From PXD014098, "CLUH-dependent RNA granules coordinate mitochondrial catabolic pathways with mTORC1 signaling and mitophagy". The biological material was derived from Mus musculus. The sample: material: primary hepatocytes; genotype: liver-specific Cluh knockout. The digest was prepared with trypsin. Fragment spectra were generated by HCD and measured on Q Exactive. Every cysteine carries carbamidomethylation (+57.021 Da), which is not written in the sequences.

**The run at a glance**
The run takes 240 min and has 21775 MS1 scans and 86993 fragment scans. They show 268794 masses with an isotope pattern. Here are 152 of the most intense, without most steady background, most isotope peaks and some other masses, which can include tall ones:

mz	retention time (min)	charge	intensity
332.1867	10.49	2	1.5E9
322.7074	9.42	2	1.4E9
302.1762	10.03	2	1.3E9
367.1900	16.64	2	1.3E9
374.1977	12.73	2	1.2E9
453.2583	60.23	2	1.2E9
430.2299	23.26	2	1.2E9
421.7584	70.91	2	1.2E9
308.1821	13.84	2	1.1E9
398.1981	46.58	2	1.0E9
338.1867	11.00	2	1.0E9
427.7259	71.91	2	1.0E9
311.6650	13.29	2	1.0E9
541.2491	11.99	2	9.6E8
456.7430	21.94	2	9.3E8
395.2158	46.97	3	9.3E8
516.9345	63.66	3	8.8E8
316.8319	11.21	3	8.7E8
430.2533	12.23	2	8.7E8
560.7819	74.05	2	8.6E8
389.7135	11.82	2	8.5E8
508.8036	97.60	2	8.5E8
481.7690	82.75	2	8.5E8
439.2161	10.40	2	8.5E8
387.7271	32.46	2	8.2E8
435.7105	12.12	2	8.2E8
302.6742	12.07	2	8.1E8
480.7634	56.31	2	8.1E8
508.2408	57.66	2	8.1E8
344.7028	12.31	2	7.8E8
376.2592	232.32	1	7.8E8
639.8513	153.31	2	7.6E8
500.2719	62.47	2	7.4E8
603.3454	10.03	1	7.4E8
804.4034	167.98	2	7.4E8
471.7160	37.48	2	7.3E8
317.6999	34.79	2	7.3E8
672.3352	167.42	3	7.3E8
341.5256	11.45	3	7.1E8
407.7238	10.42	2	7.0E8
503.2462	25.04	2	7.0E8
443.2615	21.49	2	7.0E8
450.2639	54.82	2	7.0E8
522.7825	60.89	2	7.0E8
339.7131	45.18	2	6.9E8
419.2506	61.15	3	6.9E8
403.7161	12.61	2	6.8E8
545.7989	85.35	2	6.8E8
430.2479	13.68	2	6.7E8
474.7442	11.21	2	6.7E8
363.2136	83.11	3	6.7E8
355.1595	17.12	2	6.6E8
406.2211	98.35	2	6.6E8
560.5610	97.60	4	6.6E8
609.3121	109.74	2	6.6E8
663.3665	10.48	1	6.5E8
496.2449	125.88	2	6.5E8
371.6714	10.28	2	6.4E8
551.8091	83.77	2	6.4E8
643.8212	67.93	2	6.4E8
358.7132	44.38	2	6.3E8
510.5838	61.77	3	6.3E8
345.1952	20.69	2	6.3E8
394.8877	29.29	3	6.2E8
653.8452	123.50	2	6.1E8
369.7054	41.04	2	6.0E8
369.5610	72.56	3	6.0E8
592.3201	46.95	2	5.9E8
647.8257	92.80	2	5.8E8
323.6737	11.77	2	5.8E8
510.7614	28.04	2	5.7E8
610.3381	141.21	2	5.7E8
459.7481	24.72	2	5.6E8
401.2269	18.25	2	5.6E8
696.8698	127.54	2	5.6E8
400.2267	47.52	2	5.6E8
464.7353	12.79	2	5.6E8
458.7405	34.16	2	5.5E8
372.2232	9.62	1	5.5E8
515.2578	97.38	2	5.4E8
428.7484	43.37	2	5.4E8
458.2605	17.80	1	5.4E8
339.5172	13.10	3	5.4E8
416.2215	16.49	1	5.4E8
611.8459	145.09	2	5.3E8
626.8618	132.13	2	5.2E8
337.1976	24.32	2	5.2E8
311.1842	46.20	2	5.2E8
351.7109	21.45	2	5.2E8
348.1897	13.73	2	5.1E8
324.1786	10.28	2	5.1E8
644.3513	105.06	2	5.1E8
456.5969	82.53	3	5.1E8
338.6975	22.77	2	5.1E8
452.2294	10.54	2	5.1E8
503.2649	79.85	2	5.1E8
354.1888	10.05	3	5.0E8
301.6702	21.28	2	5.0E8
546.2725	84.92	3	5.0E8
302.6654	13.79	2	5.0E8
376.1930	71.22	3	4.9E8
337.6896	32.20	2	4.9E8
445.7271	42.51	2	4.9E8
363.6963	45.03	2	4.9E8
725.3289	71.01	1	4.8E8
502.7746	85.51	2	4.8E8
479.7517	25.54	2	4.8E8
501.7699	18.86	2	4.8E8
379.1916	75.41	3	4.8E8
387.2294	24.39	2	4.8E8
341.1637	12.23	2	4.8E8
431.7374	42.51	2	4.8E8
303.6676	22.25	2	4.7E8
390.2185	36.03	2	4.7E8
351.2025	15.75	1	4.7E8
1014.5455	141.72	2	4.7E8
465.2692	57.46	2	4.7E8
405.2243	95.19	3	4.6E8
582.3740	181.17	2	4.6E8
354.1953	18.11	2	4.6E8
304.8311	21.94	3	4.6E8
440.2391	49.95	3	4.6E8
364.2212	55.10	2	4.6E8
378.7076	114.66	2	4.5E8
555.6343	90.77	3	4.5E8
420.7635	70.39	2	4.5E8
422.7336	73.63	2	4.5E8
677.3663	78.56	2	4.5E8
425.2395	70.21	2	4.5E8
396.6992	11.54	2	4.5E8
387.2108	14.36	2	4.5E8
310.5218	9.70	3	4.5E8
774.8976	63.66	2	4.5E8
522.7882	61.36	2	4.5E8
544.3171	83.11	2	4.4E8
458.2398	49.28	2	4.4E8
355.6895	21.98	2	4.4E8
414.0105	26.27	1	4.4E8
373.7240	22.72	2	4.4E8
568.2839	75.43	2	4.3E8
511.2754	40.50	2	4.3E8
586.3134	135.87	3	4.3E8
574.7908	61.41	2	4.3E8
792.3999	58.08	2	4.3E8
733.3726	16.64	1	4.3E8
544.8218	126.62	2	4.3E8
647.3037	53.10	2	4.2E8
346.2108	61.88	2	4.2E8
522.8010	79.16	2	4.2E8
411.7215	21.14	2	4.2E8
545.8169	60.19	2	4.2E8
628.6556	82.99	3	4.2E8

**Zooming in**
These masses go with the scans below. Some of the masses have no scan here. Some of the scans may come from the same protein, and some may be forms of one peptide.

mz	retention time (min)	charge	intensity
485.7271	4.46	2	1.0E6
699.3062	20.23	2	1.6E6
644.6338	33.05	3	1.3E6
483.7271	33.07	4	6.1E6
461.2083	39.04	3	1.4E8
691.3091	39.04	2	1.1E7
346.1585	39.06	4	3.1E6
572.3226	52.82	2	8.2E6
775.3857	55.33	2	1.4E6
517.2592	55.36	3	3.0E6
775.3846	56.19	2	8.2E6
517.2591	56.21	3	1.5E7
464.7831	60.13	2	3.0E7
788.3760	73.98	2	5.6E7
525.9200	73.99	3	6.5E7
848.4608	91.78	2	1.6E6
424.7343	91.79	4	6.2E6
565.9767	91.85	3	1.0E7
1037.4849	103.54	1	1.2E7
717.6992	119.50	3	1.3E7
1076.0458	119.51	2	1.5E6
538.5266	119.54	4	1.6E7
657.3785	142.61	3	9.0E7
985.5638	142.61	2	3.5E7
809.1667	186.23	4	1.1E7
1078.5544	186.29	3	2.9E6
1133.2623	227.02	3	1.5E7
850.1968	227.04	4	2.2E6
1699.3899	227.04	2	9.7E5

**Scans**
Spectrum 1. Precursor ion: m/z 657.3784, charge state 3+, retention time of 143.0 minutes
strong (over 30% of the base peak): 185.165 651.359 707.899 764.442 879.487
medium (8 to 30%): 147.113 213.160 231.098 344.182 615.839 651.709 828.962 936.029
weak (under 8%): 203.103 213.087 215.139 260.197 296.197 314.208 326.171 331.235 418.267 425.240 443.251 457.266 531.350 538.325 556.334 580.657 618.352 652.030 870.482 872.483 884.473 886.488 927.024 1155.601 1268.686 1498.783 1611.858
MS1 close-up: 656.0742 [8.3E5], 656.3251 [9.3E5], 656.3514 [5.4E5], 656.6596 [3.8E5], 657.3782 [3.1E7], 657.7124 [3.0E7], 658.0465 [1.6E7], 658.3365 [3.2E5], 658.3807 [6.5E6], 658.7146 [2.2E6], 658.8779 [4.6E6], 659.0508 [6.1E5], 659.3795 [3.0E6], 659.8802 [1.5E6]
What each peak is: y1 +K = 147.11; y2 +I = 260.20; y3 +A = 331.24; y4 +S = 418.27; y5 +L = 531.35; y8 +PEE = 886.49; y11^2 +SRT = 615.84; y12^2 +A = 651.36; y13^2 +I = 707.90; y14^2 +I = 764.44; y15^2 +E = 828.96; y16^2 +T = 879.49; y17^2 +L = 936.03; b2 +VL = 213.16; b3 +T = 314.21; b4 +E = 443.25; b5 +I = 556.33; y16-18^2 = 870.48; y17-18^2 = 927.02; b3-18 = 296.20; b4-18 = 425.24; b5-18 = 538.33; a2 = 185.17; parent-17^3 = 651.71; int TE-28 = 203.10; int TE-18 = 213.09; int LT = 215.14; int TE = 231.10; int LTE-18 = 326.17; int LTE = 344.18; int LTEI = 457.27
Best hit: VLTEIIASRTPEELSAIK [99%]
Protein: Annexin A5 (Anxa5, P48036)

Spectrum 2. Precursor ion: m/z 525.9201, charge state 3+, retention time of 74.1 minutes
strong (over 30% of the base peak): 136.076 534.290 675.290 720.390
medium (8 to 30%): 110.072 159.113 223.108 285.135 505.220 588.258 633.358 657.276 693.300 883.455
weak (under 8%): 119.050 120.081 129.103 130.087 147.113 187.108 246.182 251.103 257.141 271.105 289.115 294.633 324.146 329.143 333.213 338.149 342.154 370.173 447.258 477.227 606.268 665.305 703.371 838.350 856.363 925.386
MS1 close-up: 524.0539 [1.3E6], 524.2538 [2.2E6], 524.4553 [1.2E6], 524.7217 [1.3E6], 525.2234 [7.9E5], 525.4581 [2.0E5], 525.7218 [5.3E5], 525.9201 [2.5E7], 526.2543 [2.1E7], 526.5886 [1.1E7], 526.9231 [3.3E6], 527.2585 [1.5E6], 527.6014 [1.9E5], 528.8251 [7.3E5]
What each peak is: y1 +K = 147.11; y2 +V = 246.18; y3 +S = 333.21; y4 +N = 447.26; y5 +S = 534.29; y6 +V = 633.36; y7 +S = 720.39; y8 +Y = 883.46; b2 +HF = 285.14; b3 +G = 342.15; b4 +Y = 505.22; b5 +T = 606.27; b6 +S = 693.30; b7 +Y = 856.36; y1-18 = 129.10; y1-17 = 130.09; b3-18 = 324.15; b5-18 = 588.26; b5-18^2 = 294.63; b6-18 = 675.29; b6-18^2 = 338.15; b7-18 = 838.35; b8-18 = 925.39; b12-17^2 = 657.28; a2 = 257.14; a4 = 477.23; a6 = 665.31; int SV-28 = 159.11; int SV = 187.11; int SY-28 = 223.11; int SY = 251.10; int SNS-18 = 271.11; int SNS = 289.12; immonium H = 110.07; immonium F = 120.08; immonium Y = 136.08
Best hit: HFGYTSYSVSNSVK [99%]
Protein: Cathepsin B (Ctsb, P10605)

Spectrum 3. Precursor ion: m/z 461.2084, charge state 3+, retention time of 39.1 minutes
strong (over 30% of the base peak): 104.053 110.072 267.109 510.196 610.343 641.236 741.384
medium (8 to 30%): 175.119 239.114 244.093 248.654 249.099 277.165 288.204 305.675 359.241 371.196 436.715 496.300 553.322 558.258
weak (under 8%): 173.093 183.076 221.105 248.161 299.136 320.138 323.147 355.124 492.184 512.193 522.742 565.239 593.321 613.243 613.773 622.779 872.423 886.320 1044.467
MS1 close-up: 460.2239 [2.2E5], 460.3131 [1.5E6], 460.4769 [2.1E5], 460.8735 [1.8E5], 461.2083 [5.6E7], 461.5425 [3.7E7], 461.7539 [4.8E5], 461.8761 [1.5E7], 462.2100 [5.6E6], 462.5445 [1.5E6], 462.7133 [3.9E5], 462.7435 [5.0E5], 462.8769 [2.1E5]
What each peak is: y1 +R = 175.12; y2 +I = 288.20; y3 +A = 359.24; y4 +H = 496.30; y4^2 = 248.65; y5 +G = 553.32; y5^2 = 277.17; y6 +G = 610.34; y6^2 = 305.68; y7 +M = 741.38; y7^2 = 371.20; y8 +M = 872.42; y8^2 = 436.72; y10 +GD = 1044.47; y10^2 = 522.74; y11^2 +A = 558.26; y12^2 +E = 622.78; b2 +HE = 267.11; b5 +AGD = 510.20; b6 +M = 641.24; b9 +MGG = 886.32; b10^2 +H = 512.19; y6-17 = 593.32; y12-18^2 = 613.77; b2-18 = 249.10; b3-18 = 320.14; b5-18 = 492.18; a2 = 239.11; a6 = 613.24; int AGD = 244.09; int GGHA = 323.15; immonium M = 104.05; immonium H = 110.07
Best hit: HEAGDMMGGHAIR [99%]
Protein: Cathepsin B (Ctsb, P10605)

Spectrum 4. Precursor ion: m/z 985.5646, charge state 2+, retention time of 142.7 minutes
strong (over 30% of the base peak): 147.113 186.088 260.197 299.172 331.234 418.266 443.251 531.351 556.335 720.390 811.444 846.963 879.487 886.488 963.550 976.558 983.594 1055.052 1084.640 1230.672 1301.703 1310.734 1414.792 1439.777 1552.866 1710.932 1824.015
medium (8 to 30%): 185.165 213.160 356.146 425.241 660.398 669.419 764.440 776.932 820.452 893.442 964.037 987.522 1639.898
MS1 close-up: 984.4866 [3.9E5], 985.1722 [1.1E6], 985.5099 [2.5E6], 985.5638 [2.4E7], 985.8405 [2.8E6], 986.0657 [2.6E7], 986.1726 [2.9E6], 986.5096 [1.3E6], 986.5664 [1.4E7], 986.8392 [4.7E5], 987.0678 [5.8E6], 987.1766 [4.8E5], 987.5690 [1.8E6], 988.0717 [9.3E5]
Same neutral mass as scan 1, at another charge and at about the same time. Recurring here: that scan's y1, y2, y3, y4, y5, y8, y14^2 and y16^2.
What each peak is: y1 +K = 147.11; y2 +I = 260.20; y3 +A = 331.23; y4 +S = 418.27; y5 +L = 531.35; y6 +E = 660.40; y8 +PE = 886.49; y11 +SRT = 1230.67; y12 +A = 1301.70; y13 +I = 1414.79; y14^2 +I = 764.44; y16^2 +TE = 879.49; b2 +VL = 213.16; b4 +TE = 443.25; b5 +I = 556.34; b6 +I = 669.42; b9 +ASR = 983.59; b10 +T = 1084.64; b12 +PE = 1310.73; b13 +E = 1439.78; b13^2 = 720.39; b14 +L = 1552.87; b14^2 = 776.93; b15 +S = 1639.90; b15^2 = 820.45; b16 +A = 1710.93; b17 +I = 1824.02; b4-18 = 425.24; b15-18^2 = 811.44; b16-18^2 = 846.96; a2 = 185.17; parent-18^2 = 976.56; int PEE = 356.15
Best hit: VLTEIIASRTPEELSAIK [99%]
Protein: Annexin A5 (Anxa5, P48036)

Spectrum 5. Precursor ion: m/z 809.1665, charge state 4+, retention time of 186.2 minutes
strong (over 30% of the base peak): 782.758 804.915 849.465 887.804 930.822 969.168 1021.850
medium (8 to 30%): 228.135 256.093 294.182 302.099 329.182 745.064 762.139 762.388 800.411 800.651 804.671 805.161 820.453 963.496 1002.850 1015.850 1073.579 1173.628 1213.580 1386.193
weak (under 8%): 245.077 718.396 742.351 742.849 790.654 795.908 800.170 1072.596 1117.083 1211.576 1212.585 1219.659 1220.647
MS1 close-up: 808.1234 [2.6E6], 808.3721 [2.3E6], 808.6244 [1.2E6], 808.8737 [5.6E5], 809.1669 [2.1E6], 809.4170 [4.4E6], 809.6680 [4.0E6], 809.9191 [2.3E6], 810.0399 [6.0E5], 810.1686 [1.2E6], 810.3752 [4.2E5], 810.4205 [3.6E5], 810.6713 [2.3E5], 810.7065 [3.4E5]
What each peak is: y2 +FK = 294.18; y19^2 = 1117.08; y19^3 = 745.06; y20^2 +L = 1173.63; y20^3 = 782.76; y21^3 +I = 820.45; y22^3 +S = 849.47; y23^3 +D = 887.80; y24^3 +E = 930.82; y25^3 +D = 969.17; y26^3 +T = 1002.85; y27^3 +G = 1021.85; b3 +GLG = 228.14; b4 +T = 329.18; b12-17 = 1211.58; parent-18^4 = 804.67; parent-17^4 = 804.92; int DE = 245.08; parent-17^4 iso1 = 805.16; b12-17 iso1 = 1212.59; b12-17 iso2 = 1213.58
Best hit: GLGTDEDSILNLLTSRSNAQRQEIAQEFK [90%]
Protein: Annexin A5 (Anxa5, P48036)

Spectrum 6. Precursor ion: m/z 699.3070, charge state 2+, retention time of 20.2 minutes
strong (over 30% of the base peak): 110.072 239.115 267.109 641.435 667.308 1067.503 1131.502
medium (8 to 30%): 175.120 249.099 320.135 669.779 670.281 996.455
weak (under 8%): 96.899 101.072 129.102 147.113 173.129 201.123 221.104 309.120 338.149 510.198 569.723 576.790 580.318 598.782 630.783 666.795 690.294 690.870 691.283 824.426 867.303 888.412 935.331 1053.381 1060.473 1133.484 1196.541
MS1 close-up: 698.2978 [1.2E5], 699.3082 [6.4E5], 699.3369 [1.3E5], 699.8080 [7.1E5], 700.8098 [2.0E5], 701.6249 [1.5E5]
What each peak is: y1 +R = 175.12; y8 = 888.41; y10 +GD = 1060.47; y11 +A = 1131.50; y12^2 +E = 630.78; b2 +HE = 267.11; b3 +A = 338.15; b5 +GD = 510.20; y8-64 = 824.43; y12-64^2 = 598.78; b2-18 = 249.10; b3-18 = 320.14; a2 = 239.12; parent-64^2 = 667.31; parent-18^2 = 690.29; immonium H = 110.07
Best hit: HEAGDM[Oxidation]MGGHAIR [50%] / HEAGDMM[Oxidation]GGHAIR [40%]
Too few site-determining ions to place the modification firmly.
Protein: Cathepsin B (Ctsb, P10605)

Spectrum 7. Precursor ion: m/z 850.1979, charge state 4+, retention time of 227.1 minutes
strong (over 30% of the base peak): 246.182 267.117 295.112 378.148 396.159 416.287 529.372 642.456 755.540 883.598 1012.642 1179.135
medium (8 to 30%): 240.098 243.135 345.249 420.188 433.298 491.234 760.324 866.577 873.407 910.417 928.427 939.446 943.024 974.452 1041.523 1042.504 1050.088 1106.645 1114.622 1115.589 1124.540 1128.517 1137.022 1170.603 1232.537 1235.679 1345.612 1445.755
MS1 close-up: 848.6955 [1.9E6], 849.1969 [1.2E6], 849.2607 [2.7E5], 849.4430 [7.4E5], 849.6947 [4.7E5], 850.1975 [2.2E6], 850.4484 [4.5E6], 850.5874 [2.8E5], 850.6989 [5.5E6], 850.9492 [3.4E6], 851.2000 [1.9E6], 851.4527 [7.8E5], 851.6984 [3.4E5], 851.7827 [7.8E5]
What each peak is: y2 +VK = 246.18; y3 +V = 345.25; y4 +A = 416.29; y5 +L = 529.37; y6 +L = 642.46; y7 +L = 755.54; y8 +Q = 883.60; y9 +E = 1012.64; y17^2 = 943.02; y19^2 +TI = 1050.09; y21^2 +EE = 1179.14; y22^2 +I = 1235.68; b2 +YM = 295.11; b3 +T = 396.16; b8 = 928.43; b20^2 = 1137.02; y8-17 = 866.58; b3-18 = 378.15; b4-18 = 491.23; b8-18 = 910.42; b20-17^2 = 1128.52; a2 = 267.12; int IE = 243.14; int SGFQ = 420.19
Best hit: YMTISGFQIEETIDRETSGNLEQLLLAVVK [99%]
Protein: Annexin A5 (Anxa5, P48036)

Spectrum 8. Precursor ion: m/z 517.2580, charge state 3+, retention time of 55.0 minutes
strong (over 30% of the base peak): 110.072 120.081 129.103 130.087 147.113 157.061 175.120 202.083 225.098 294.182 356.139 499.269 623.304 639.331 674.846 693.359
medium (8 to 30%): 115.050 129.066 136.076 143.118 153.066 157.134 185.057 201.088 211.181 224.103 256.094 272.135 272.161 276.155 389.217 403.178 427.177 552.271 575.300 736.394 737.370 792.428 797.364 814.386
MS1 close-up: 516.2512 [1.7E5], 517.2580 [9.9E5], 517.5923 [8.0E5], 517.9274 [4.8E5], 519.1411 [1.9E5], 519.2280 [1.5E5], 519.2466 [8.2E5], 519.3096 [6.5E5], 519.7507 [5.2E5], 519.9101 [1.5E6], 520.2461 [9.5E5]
What each peak is: y1 +K = 147.11; y2 +F = 294.18; y4 +Q[Deamidated]E = 552.27; y5 +A = 623.30; y6 +I = 736.39; y9^2 +RQE = 575.30; y10^2 +Q = 639.33; y11^2 +A = 674.85; b2 +SN = 202.08; b7 = 814.39; y1-18 = 129.10; y1-17 = 130.09; b2-17 = 185.06; b3-17 = 256.09; b7-17 = 797.36; int AQ[Deamidated] = 201.09; immonium F = 120.08
Best hit: SNAQRQEIAQ[Deamidated]EFK [98%]
Protein: Annexin A5 (Anxa5, P48036)

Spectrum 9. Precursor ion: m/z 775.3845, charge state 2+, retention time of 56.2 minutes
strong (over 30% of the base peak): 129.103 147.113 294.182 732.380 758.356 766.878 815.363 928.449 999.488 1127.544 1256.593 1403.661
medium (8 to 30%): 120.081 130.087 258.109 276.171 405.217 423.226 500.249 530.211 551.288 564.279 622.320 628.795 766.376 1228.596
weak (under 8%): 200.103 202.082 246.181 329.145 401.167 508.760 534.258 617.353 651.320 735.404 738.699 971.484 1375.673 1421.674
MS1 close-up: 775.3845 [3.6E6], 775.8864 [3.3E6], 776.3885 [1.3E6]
What each peak is: y1 +K = 147.11; y2 +F = 294.18; y3 +E = 423.23; y4 +Q = 551.29; y5 +A = 622.32; y6 +I = 735.40; b2 +SN = 202.08; b7 = 815.36; b8 +I = 928.45; b9 +A = 999.49; b9^2 = 500.25; b10 +Q = 1127.54; b10^2 = 564.28; b11 +E = 1256.59; b11^2 = 628.80; b12 +F = 1403.66; y1-18 = 129.10; y1-17 = 130.09; y2-18 = 276.17; y3-18 = 405.22; y4-17 = 534.26; a11 = 1228.60; parent-18^2 = 766.38; parent-17^2 = 766.88; int AQ = 200.10; int QE = 258.11; int AQE = 329.15; immonium F = 120.08
Best hit: SNAQRQ[Deamidated]EIAQEFK [45%] / SNAQ[Deamidated]RQEIAQEFK [45%]
Too few site-determining ions to place the modification firmly.
Protein: Annexin A5 (Anxa5, P48036)

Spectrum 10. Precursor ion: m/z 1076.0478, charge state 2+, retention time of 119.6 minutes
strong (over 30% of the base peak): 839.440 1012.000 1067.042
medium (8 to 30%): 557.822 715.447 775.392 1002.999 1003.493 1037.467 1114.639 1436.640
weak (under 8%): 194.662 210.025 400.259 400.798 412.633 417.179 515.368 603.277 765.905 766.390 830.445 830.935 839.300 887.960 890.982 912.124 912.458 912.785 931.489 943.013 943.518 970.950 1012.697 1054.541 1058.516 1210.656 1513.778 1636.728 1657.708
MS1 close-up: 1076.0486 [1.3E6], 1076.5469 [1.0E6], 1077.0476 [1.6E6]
What each peak is: y4 = 515.37; y6 +AE = 715.45; y10 = 1114.64; y10^2 = 557.82; y14^2 = 765.91; y15^2 +F = 839.44; b10 = 1037.47; b14 = 1436.64; b16 +AE = 1636.73; b19^2 +VLR = 1003.00; y14-17 = 1513.78; y15-18^2 = 830.45; y15-17^2 = 830.94; y16-18^2 = 887.96; b6-18 = 603.28; parent-18^2 = 1067.04; int DFPG = 417.18; b19^2 iso1 = 1003.49
Best hit: GTVTDFPGFDGRADAEVLRK [90%]
Protein: Annexin A5 (Anxa5, P48036)

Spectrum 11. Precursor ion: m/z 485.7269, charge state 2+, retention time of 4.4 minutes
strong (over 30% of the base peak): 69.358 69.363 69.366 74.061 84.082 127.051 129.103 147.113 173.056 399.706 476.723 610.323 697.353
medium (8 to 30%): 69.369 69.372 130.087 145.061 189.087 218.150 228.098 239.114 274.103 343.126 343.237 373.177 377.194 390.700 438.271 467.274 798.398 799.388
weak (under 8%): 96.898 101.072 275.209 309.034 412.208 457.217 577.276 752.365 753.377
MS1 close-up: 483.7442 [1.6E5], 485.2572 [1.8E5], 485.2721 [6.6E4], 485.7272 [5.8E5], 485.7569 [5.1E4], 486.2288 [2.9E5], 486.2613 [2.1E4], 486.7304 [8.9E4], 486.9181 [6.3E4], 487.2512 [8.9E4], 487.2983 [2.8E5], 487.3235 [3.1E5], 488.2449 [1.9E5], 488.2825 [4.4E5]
What each peak is: y1 +K = 147.11; y2 +K = 275.21; y3 +Y = 438.27; y5 +GD = 610.32; y6 +S = 697.35; y7 +T = 798.40; y7^2 = 399.71; y8^2 +D = 457.22; b2 +GD = 173.06; b3 +T = 274.10; y1-18 = 129.10; y1-17 = 130.09; y7-18^2 = 390.70; b4-18 = 343.13; a2 = 145.06; parent-18^2 = 476.72; int TS = 189.09; immonium T = 74.06; immonium K-17 = 84.08
Best hit: GDTSGDYKK [99%]
Protein: Annexin A5 (Anxa5, P48036)

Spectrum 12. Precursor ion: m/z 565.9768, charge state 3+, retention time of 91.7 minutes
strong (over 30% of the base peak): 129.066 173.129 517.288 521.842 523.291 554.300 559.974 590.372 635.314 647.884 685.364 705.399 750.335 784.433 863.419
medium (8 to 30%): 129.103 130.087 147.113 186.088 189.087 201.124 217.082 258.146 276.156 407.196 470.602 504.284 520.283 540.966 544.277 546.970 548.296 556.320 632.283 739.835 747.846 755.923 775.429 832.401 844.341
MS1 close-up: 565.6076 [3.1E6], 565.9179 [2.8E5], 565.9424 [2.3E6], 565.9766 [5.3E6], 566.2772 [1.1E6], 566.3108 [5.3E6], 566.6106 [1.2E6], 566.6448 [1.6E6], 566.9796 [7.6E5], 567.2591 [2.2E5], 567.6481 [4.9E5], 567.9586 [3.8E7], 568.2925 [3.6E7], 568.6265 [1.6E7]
What each peak is: y9^2 = 521.84; y10^2 +H = 590.37; y11^2 +D = 647.88; y12^2 +D = 705.40; y13^2 +T = 755.92; y13^3 = 504.28; y14^2 +G = 784.43; y14^3 = 523.29; y15^3 +A = 546.97; b2 +GA = 129.07; b3 +G = 186.09; y14-18^2 = 775.43; parent-18^3 = 559.97
Best hit: GAGTDDHTLIRVVVSR [90%]
Protein: Annexin A5 (Anxa5, P48036)
Another precursor seems to contribute: TVRQAEM[Oxidation]LDDLMEK, 3+, precursor 565.61. Ions: y1 = 147.11; b2 = 201.12; y2 = 276.16; y3 = 407.20; y4 = 520.28; b5 = 556.32; b6 = 685.36; y6 = 750.34; b7 = 832.40; y7 = 863.42

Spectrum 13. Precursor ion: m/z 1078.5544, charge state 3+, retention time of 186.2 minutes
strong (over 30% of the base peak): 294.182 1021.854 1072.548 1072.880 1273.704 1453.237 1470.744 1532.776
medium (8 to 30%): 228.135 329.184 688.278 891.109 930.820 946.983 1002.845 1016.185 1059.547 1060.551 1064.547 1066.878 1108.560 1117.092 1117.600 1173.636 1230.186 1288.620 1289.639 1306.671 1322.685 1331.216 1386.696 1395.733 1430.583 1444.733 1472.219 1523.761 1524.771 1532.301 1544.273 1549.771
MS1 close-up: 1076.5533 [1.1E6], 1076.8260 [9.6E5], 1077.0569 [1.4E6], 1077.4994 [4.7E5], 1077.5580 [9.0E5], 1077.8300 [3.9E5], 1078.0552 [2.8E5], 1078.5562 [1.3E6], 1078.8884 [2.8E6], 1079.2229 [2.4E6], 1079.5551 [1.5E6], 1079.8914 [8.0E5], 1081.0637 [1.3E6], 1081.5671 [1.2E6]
The same neutral mass as scan 5, in a different charge state and at about the same time. Shared peaks include scan 5's b3, b4, y2, y19^2, y20^2, y26^3 and y27^3.
What each peak is: y2 +FK = 294.18; y16^2 = 946.98; y19^2 +NLL = 1117.09; y20^2 +L = 1173.64; y21^2 +I = 1230.19; y22^2 +S = 1273.70; y23^2 +D = 1331.22; y24^2 +E = 1395.73; y25^2 +D = 1453.24; y26^3 +T = 1002.85; y27^2 +G = 1532.30; y27^3 = 1021.85; y28^3 +L = 1059.55; b3 +GLG = 228.14; b4 +T = 329.18; b7 +DED = 688.28; b24^2 = 1306.67; b27^2 +AQE = 1470.74; b28^2 +F = 1544.27; y12-17 = 1444.73; y19-17^2 = 1108.56; y23-17^2 = 1322.69; y24-18^2 = 1386.70; y27-17^2 = 1523.76; parent-18^3 = 1072.55; parent-17^3 = 1072.88; y19^2 iso1 = 1117.60
Best hit: GLGTDEDSILNLLTSRSNAQRQEIAQEFK [90%]
Protein: Annexin A5 (Anxa5, P48036)

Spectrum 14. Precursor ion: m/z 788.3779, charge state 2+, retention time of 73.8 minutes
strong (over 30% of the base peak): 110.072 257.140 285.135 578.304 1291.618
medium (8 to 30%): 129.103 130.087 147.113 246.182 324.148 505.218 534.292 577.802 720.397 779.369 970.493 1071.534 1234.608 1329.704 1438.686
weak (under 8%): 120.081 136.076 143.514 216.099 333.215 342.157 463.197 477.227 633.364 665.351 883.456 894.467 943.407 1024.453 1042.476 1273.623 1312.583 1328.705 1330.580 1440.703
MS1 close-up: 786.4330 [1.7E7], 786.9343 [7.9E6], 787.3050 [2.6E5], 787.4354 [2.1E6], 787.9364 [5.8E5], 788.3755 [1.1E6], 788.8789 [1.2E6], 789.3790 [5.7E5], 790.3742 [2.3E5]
The same neutral mass as scan 2, in a different charge state and at about the same time. The peaks in common include that scan's b4, y1, y2, y3, y5, y6, y7 and y8.
What each peak is: y1 +K = 147.11; y2 +V = 246.18; y3 +S = 333.22; y5 +SN = 534.29; y6 +V = 633.36; y7 +S = 720.40; y8 +Y = 883.46; y9 +S = 970.49; y10 +T = 1071.53; y11 +Y = 1234.61; y12 +G = 1291.62; y13 +F = 1438.69; b2 +HF = 285.14; b3 +G = 342.16; b4 +Y = 505.22; b8 = 943.41; b9 +V = 1042.48; b12 +SNS = 1330.58; y1-18 = 129.10; y1-17 = 130.09; y9-17^2 = 477.23; y12-18 = 1273.62; b3-18 = 324.15; b8-18^2 = 463.20; b9-18 = 1024.45; b12-18 = 1312.58; a2 = 257.14; parent-18^2 = 779.37; immonium H = 110.07; immonium F = 120.08; immonium Y = 136.08
Best hit: HFGYTSYSVSNSVK [99%]
Protein: Cathepsin B (Ctsb, P10605)

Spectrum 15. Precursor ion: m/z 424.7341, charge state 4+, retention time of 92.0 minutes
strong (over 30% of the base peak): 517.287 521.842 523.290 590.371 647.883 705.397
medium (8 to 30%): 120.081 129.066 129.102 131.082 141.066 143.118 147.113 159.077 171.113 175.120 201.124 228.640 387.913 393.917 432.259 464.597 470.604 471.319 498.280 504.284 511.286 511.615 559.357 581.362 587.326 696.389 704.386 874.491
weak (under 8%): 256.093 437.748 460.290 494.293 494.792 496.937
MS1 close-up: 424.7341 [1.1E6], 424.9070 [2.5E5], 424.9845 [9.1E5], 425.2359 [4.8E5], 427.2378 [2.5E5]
The same neutral mass as scan 12, in a different charge state and at about the same time. Recurring here: that scan's b2, y9^2, y10^2, y11^2, y12^2, y13^3 and y14^3.
What each peak is: y1 +R = 175.12; y4 +VVS = 460.29; y5 +V = 559.36; y8^2 +LIR = 471.32; y9^2 +T = 521.84; y10^2 +H = 590.37; y10^3 = 393.92; y11^2 +D = 647.88; y11^3 = 432.26; y12^2 +D = 705.40; y12^3 = 470.60; y13^3 +T = 504.28; y14^3 +G = 523.29; b2 +GA = 129.07; y10-18^2 = 581.36; y12-18^2 = 696.39; int GT-28 = 131.08; int GT-18 = 141.07; int GT = 159.08
Best hit: GAGTDDHTLIRVVVSR [99%]
Protein: Annexin A5 (Anxa5, P48036)

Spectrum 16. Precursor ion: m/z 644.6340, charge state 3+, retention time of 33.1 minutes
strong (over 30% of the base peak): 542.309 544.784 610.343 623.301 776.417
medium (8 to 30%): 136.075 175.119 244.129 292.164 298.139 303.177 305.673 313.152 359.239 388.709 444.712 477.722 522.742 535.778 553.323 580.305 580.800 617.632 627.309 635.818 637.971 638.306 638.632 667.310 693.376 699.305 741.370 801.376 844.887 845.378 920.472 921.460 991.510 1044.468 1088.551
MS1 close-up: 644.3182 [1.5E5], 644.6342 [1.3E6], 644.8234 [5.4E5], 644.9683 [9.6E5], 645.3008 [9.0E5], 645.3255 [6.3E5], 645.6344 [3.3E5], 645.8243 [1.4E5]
Compared with scan 3, this peptide measures about 550.28 Da heavier. The peaks in common include scan 3's y1, y3, y5, y6, y6^2 and y7.
What each peak is: y1 +R = 175.12; y3 +AI = 359.24; y5 +GH = 553.32; y6 +G = 610.34; y6^2 = 305.67; y7 +M = 741.37; y8^2 +M[Oxidation] = 444.71; y13^2 = 699.31; y15^2 +YK = 844.89; b3 +SGV = 244.13; b7 = 801.38; b10 +AGD = 1044.47; b10^2 = 522.74; y13-64^2 = 667.31; parent-64^3 = 623.30; parent-18^3 = 638.63; immonium Y = 136.08
Best hit: SGVYKHEAGDM[Oxidation]MGGHAIR [85%] / SGVYKHEAGDMM[Oxidation]GGHAIR [10%]
Too few site-determining ions to place the modification firmly.
Protein: Cathepsin B (Ctsb, P10605)

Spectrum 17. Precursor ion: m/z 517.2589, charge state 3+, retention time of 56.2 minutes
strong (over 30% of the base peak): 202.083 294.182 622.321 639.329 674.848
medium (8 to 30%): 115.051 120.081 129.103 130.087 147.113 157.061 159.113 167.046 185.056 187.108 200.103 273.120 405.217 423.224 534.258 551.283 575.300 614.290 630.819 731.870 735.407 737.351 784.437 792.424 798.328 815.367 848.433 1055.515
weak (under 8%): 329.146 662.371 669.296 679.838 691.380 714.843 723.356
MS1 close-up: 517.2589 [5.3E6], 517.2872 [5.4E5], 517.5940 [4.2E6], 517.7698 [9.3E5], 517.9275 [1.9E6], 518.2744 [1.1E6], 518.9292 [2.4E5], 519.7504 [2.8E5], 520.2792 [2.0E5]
Same precursor as scan 8. A modification may sit on another residue here, which would move the fragments between the two sites. Shared peaks include scan 8's b2, y1, y2, y9^2, y10^2 and y11^2.
What each peak is: y1 +K = 147.11; y2 +F = 294.18; y3 +E = 423.22; y4 +Q = 551.28; y5 +A = 622.32; y6 +I = 735.41; y9^2 +RQ[Deamidated]E = 575.30; y10^2 +Q = 639.33; y11^2 +A = 674.85; y12^2 +N = 731.87; b2 +SN = 202.08; b3 +A = 273.12; b7 = 815.37; y1-18 = 129.10; y1-17 = 130.09; y3-18 = 405.22; y4-17 = 534.26; y10-17^2 = 630.82; y12-17^2 = 723.36; b2-17 = 185.06; b6-17 = 669.30; int AQ = 200.10; int AQE = 329.15; immonium F = 120.08
Best hit: SNAQRQ[Deamidated]EIAQEFK [85%] / SNAQ[Deamidated]RQEIAQEFK [15%]
Too few site-determining ions to place the modification firmly.
Protein: Annexin A5 (Anxa5, P48036)

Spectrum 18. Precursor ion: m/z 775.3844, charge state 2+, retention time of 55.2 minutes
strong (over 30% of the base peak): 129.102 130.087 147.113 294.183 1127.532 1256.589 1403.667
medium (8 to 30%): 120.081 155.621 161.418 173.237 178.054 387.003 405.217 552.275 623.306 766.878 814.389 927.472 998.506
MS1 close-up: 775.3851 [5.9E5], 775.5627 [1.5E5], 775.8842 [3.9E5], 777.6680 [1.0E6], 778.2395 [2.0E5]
Same neutral mass as scan 8, in a different charge state and at about the same time. Shared peaks include scan 8's b7, y1, y2, y4 and y5.
What each peak is: y1 +K = 147.11; y2 +F = 294.18; y4 +Q[Deamidated]E = 552.28; y5 +A = 623.31; b7 = 814.39; b8 +I = 927.47; b9 +A = 998.51; b10 +Q[Deamidated] = 1127.53; b11 +E = 1256.59; b12 +F = 1403.67; y1-18 = 129.10; y1-17 = 130.09; y3-18 = 405.22; parent-17^2 = 766.88; immonium F = 120.08
Best hit: SNAQRQEIAQ[Deamidated]EFK [99%]
Protein: Annexin A5 (Anxa5, P48036)

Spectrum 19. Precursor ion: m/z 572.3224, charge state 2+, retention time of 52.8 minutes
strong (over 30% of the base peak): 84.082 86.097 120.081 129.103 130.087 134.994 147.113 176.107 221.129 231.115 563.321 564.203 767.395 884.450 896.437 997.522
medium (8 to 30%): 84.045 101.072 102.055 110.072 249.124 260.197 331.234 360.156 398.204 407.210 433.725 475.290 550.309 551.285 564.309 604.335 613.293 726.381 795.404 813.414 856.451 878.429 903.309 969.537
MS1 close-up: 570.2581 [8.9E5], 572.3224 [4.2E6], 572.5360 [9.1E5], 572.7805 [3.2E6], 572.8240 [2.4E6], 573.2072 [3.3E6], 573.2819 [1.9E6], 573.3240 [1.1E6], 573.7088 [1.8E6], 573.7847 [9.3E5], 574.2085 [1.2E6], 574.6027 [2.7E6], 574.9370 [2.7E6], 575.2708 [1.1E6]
Compared with scan 1, the neutral mass is about 826.48 Da lighter. The peaks in common include that scan's y1, y2 and y3.
What each peak is: y1 +K = 147.11; y2 +I = 260.20; y3 +A = 331.23; b5 = 613.29; b6 +L = 726.38; b7 +S = 813.41; b7^2 = 407.21; b8 +A = 884.45; b9 +I = 997.52; y1-18 = 129.10; y1-17 = 130.09; y9-18 = 969.54; b7-18 = 795.40; b7-18^2 = 398.20; b8-18^2 = 433.73; a8 = 856.45; parent-18^2 = 563.32; immonium E-18 = 84.05; immonium K-17 = 84.08; immonium L/I = 86.10; immonium E = 102.06
Best hit: RTPEELSAIK [99%]
Protein: Annexin A5 (Anxa5, P48036)

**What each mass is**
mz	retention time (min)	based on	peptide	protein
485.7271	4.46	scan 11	GDTSGDYKK	Anxa5
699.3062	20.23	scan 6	HEAGDM[Oxidation]MGGHAIR (site uncertain)	Ctsb
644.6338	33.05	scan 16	SGVYKHEAGDM[Oxidation]MGGHAIR (site uncertain)	Ctsb
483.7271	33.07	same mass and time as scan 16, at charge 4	SGVYKHEAGDM[Oxidation]MGGHAIR (site uncertain)	Ctsb
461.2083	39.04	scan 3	HEAGDMMGGHAIR	Ctsb
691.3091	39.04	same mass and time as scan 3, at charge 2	HEAGDMMGGHAIR	Ctsb
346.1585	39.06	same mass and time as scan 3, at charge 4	HEAGDMMGGHAIR	Ctsb
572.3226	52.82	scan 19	RTPEELSAIK	Anxa5
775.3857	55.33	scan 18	SNAQRQEIAQ[Deamidated]EFK	Anxa5
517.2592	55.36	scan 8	SNAQRQEIAQ[Deamidated]EFK	Anxa5
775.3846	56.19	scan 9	SNAQRQ[Deamidated]EIAQEFK (site uncertain)	Anxa5
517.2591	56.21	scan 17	SNAQRQ[Deamidated]EIAQEFK (site uncertain)	Anxa5
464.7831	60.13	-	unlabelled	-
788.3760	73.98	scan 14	HFGYTSYSVSNSVK	Ctsb
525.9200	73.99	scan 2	HFGYTSYSVSNSVK	Ctsb
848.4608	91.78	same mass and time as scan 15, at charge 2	GAGTDDHTLIRVVVSR	Anxa5
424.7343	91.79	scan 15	GAGTDDHTLIRVVVSR	Anxa5
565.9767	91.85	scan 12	GAGTDDHTLIRVVVSR	Anxa5
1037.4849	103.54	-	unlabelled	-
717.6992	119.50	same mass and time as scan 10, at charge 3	GTVTDFPGFDGRADAEVLRK	Anxa5
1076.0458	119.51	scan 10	GTVTDFPGFDGRADAEVLRK	Anxa5
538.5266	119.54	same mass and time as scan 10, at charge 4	GTVTDFPGFDGRADAEVLRK	Anxa5
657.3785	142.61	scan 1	VLTEIIASRTPEELSAIK	Anxa5
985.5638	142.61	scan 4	VLTEIIASRTPEELSAIK	Anxa5
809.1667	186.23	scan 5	GLGTDEDSILNLLTSRSNAQRQEIAQEFK	Anxa5
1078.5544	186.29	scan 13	GLGTDEDSILNLLTSRSNAQRQEIAQEFK	Anxa5
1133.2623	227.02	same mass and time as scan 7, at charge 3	YMTISGFQIEETIDRETSGNLEQLLLAVVK	Anxa5
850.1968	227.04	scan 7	YMTISGFQIEETIDRETSGNLEQLLLAVVK	Anxa5
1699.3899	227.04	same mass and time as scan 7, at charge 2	YMTISGFQIEETIDRETSGNLEQLLLAVVK	Anxa5

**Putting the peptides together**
- Scans 1, 4, 5, 7, 8, 9, 10, 11, 12, 13, 15, 17, 18 and 19: 8 peptides of Annexin A5 (Anxa5, P48036). These scans cover residues 5-24, 28-56, 107-124, 211-240, 259-274 and 300-308 of its 319 residues.
- Scans 2, 3, 6, 14 and 16: 3 peptides of Cathepsin B (Ctsb, P10605). These scans cover residues 224-237 and 264-281 of its 339 residues.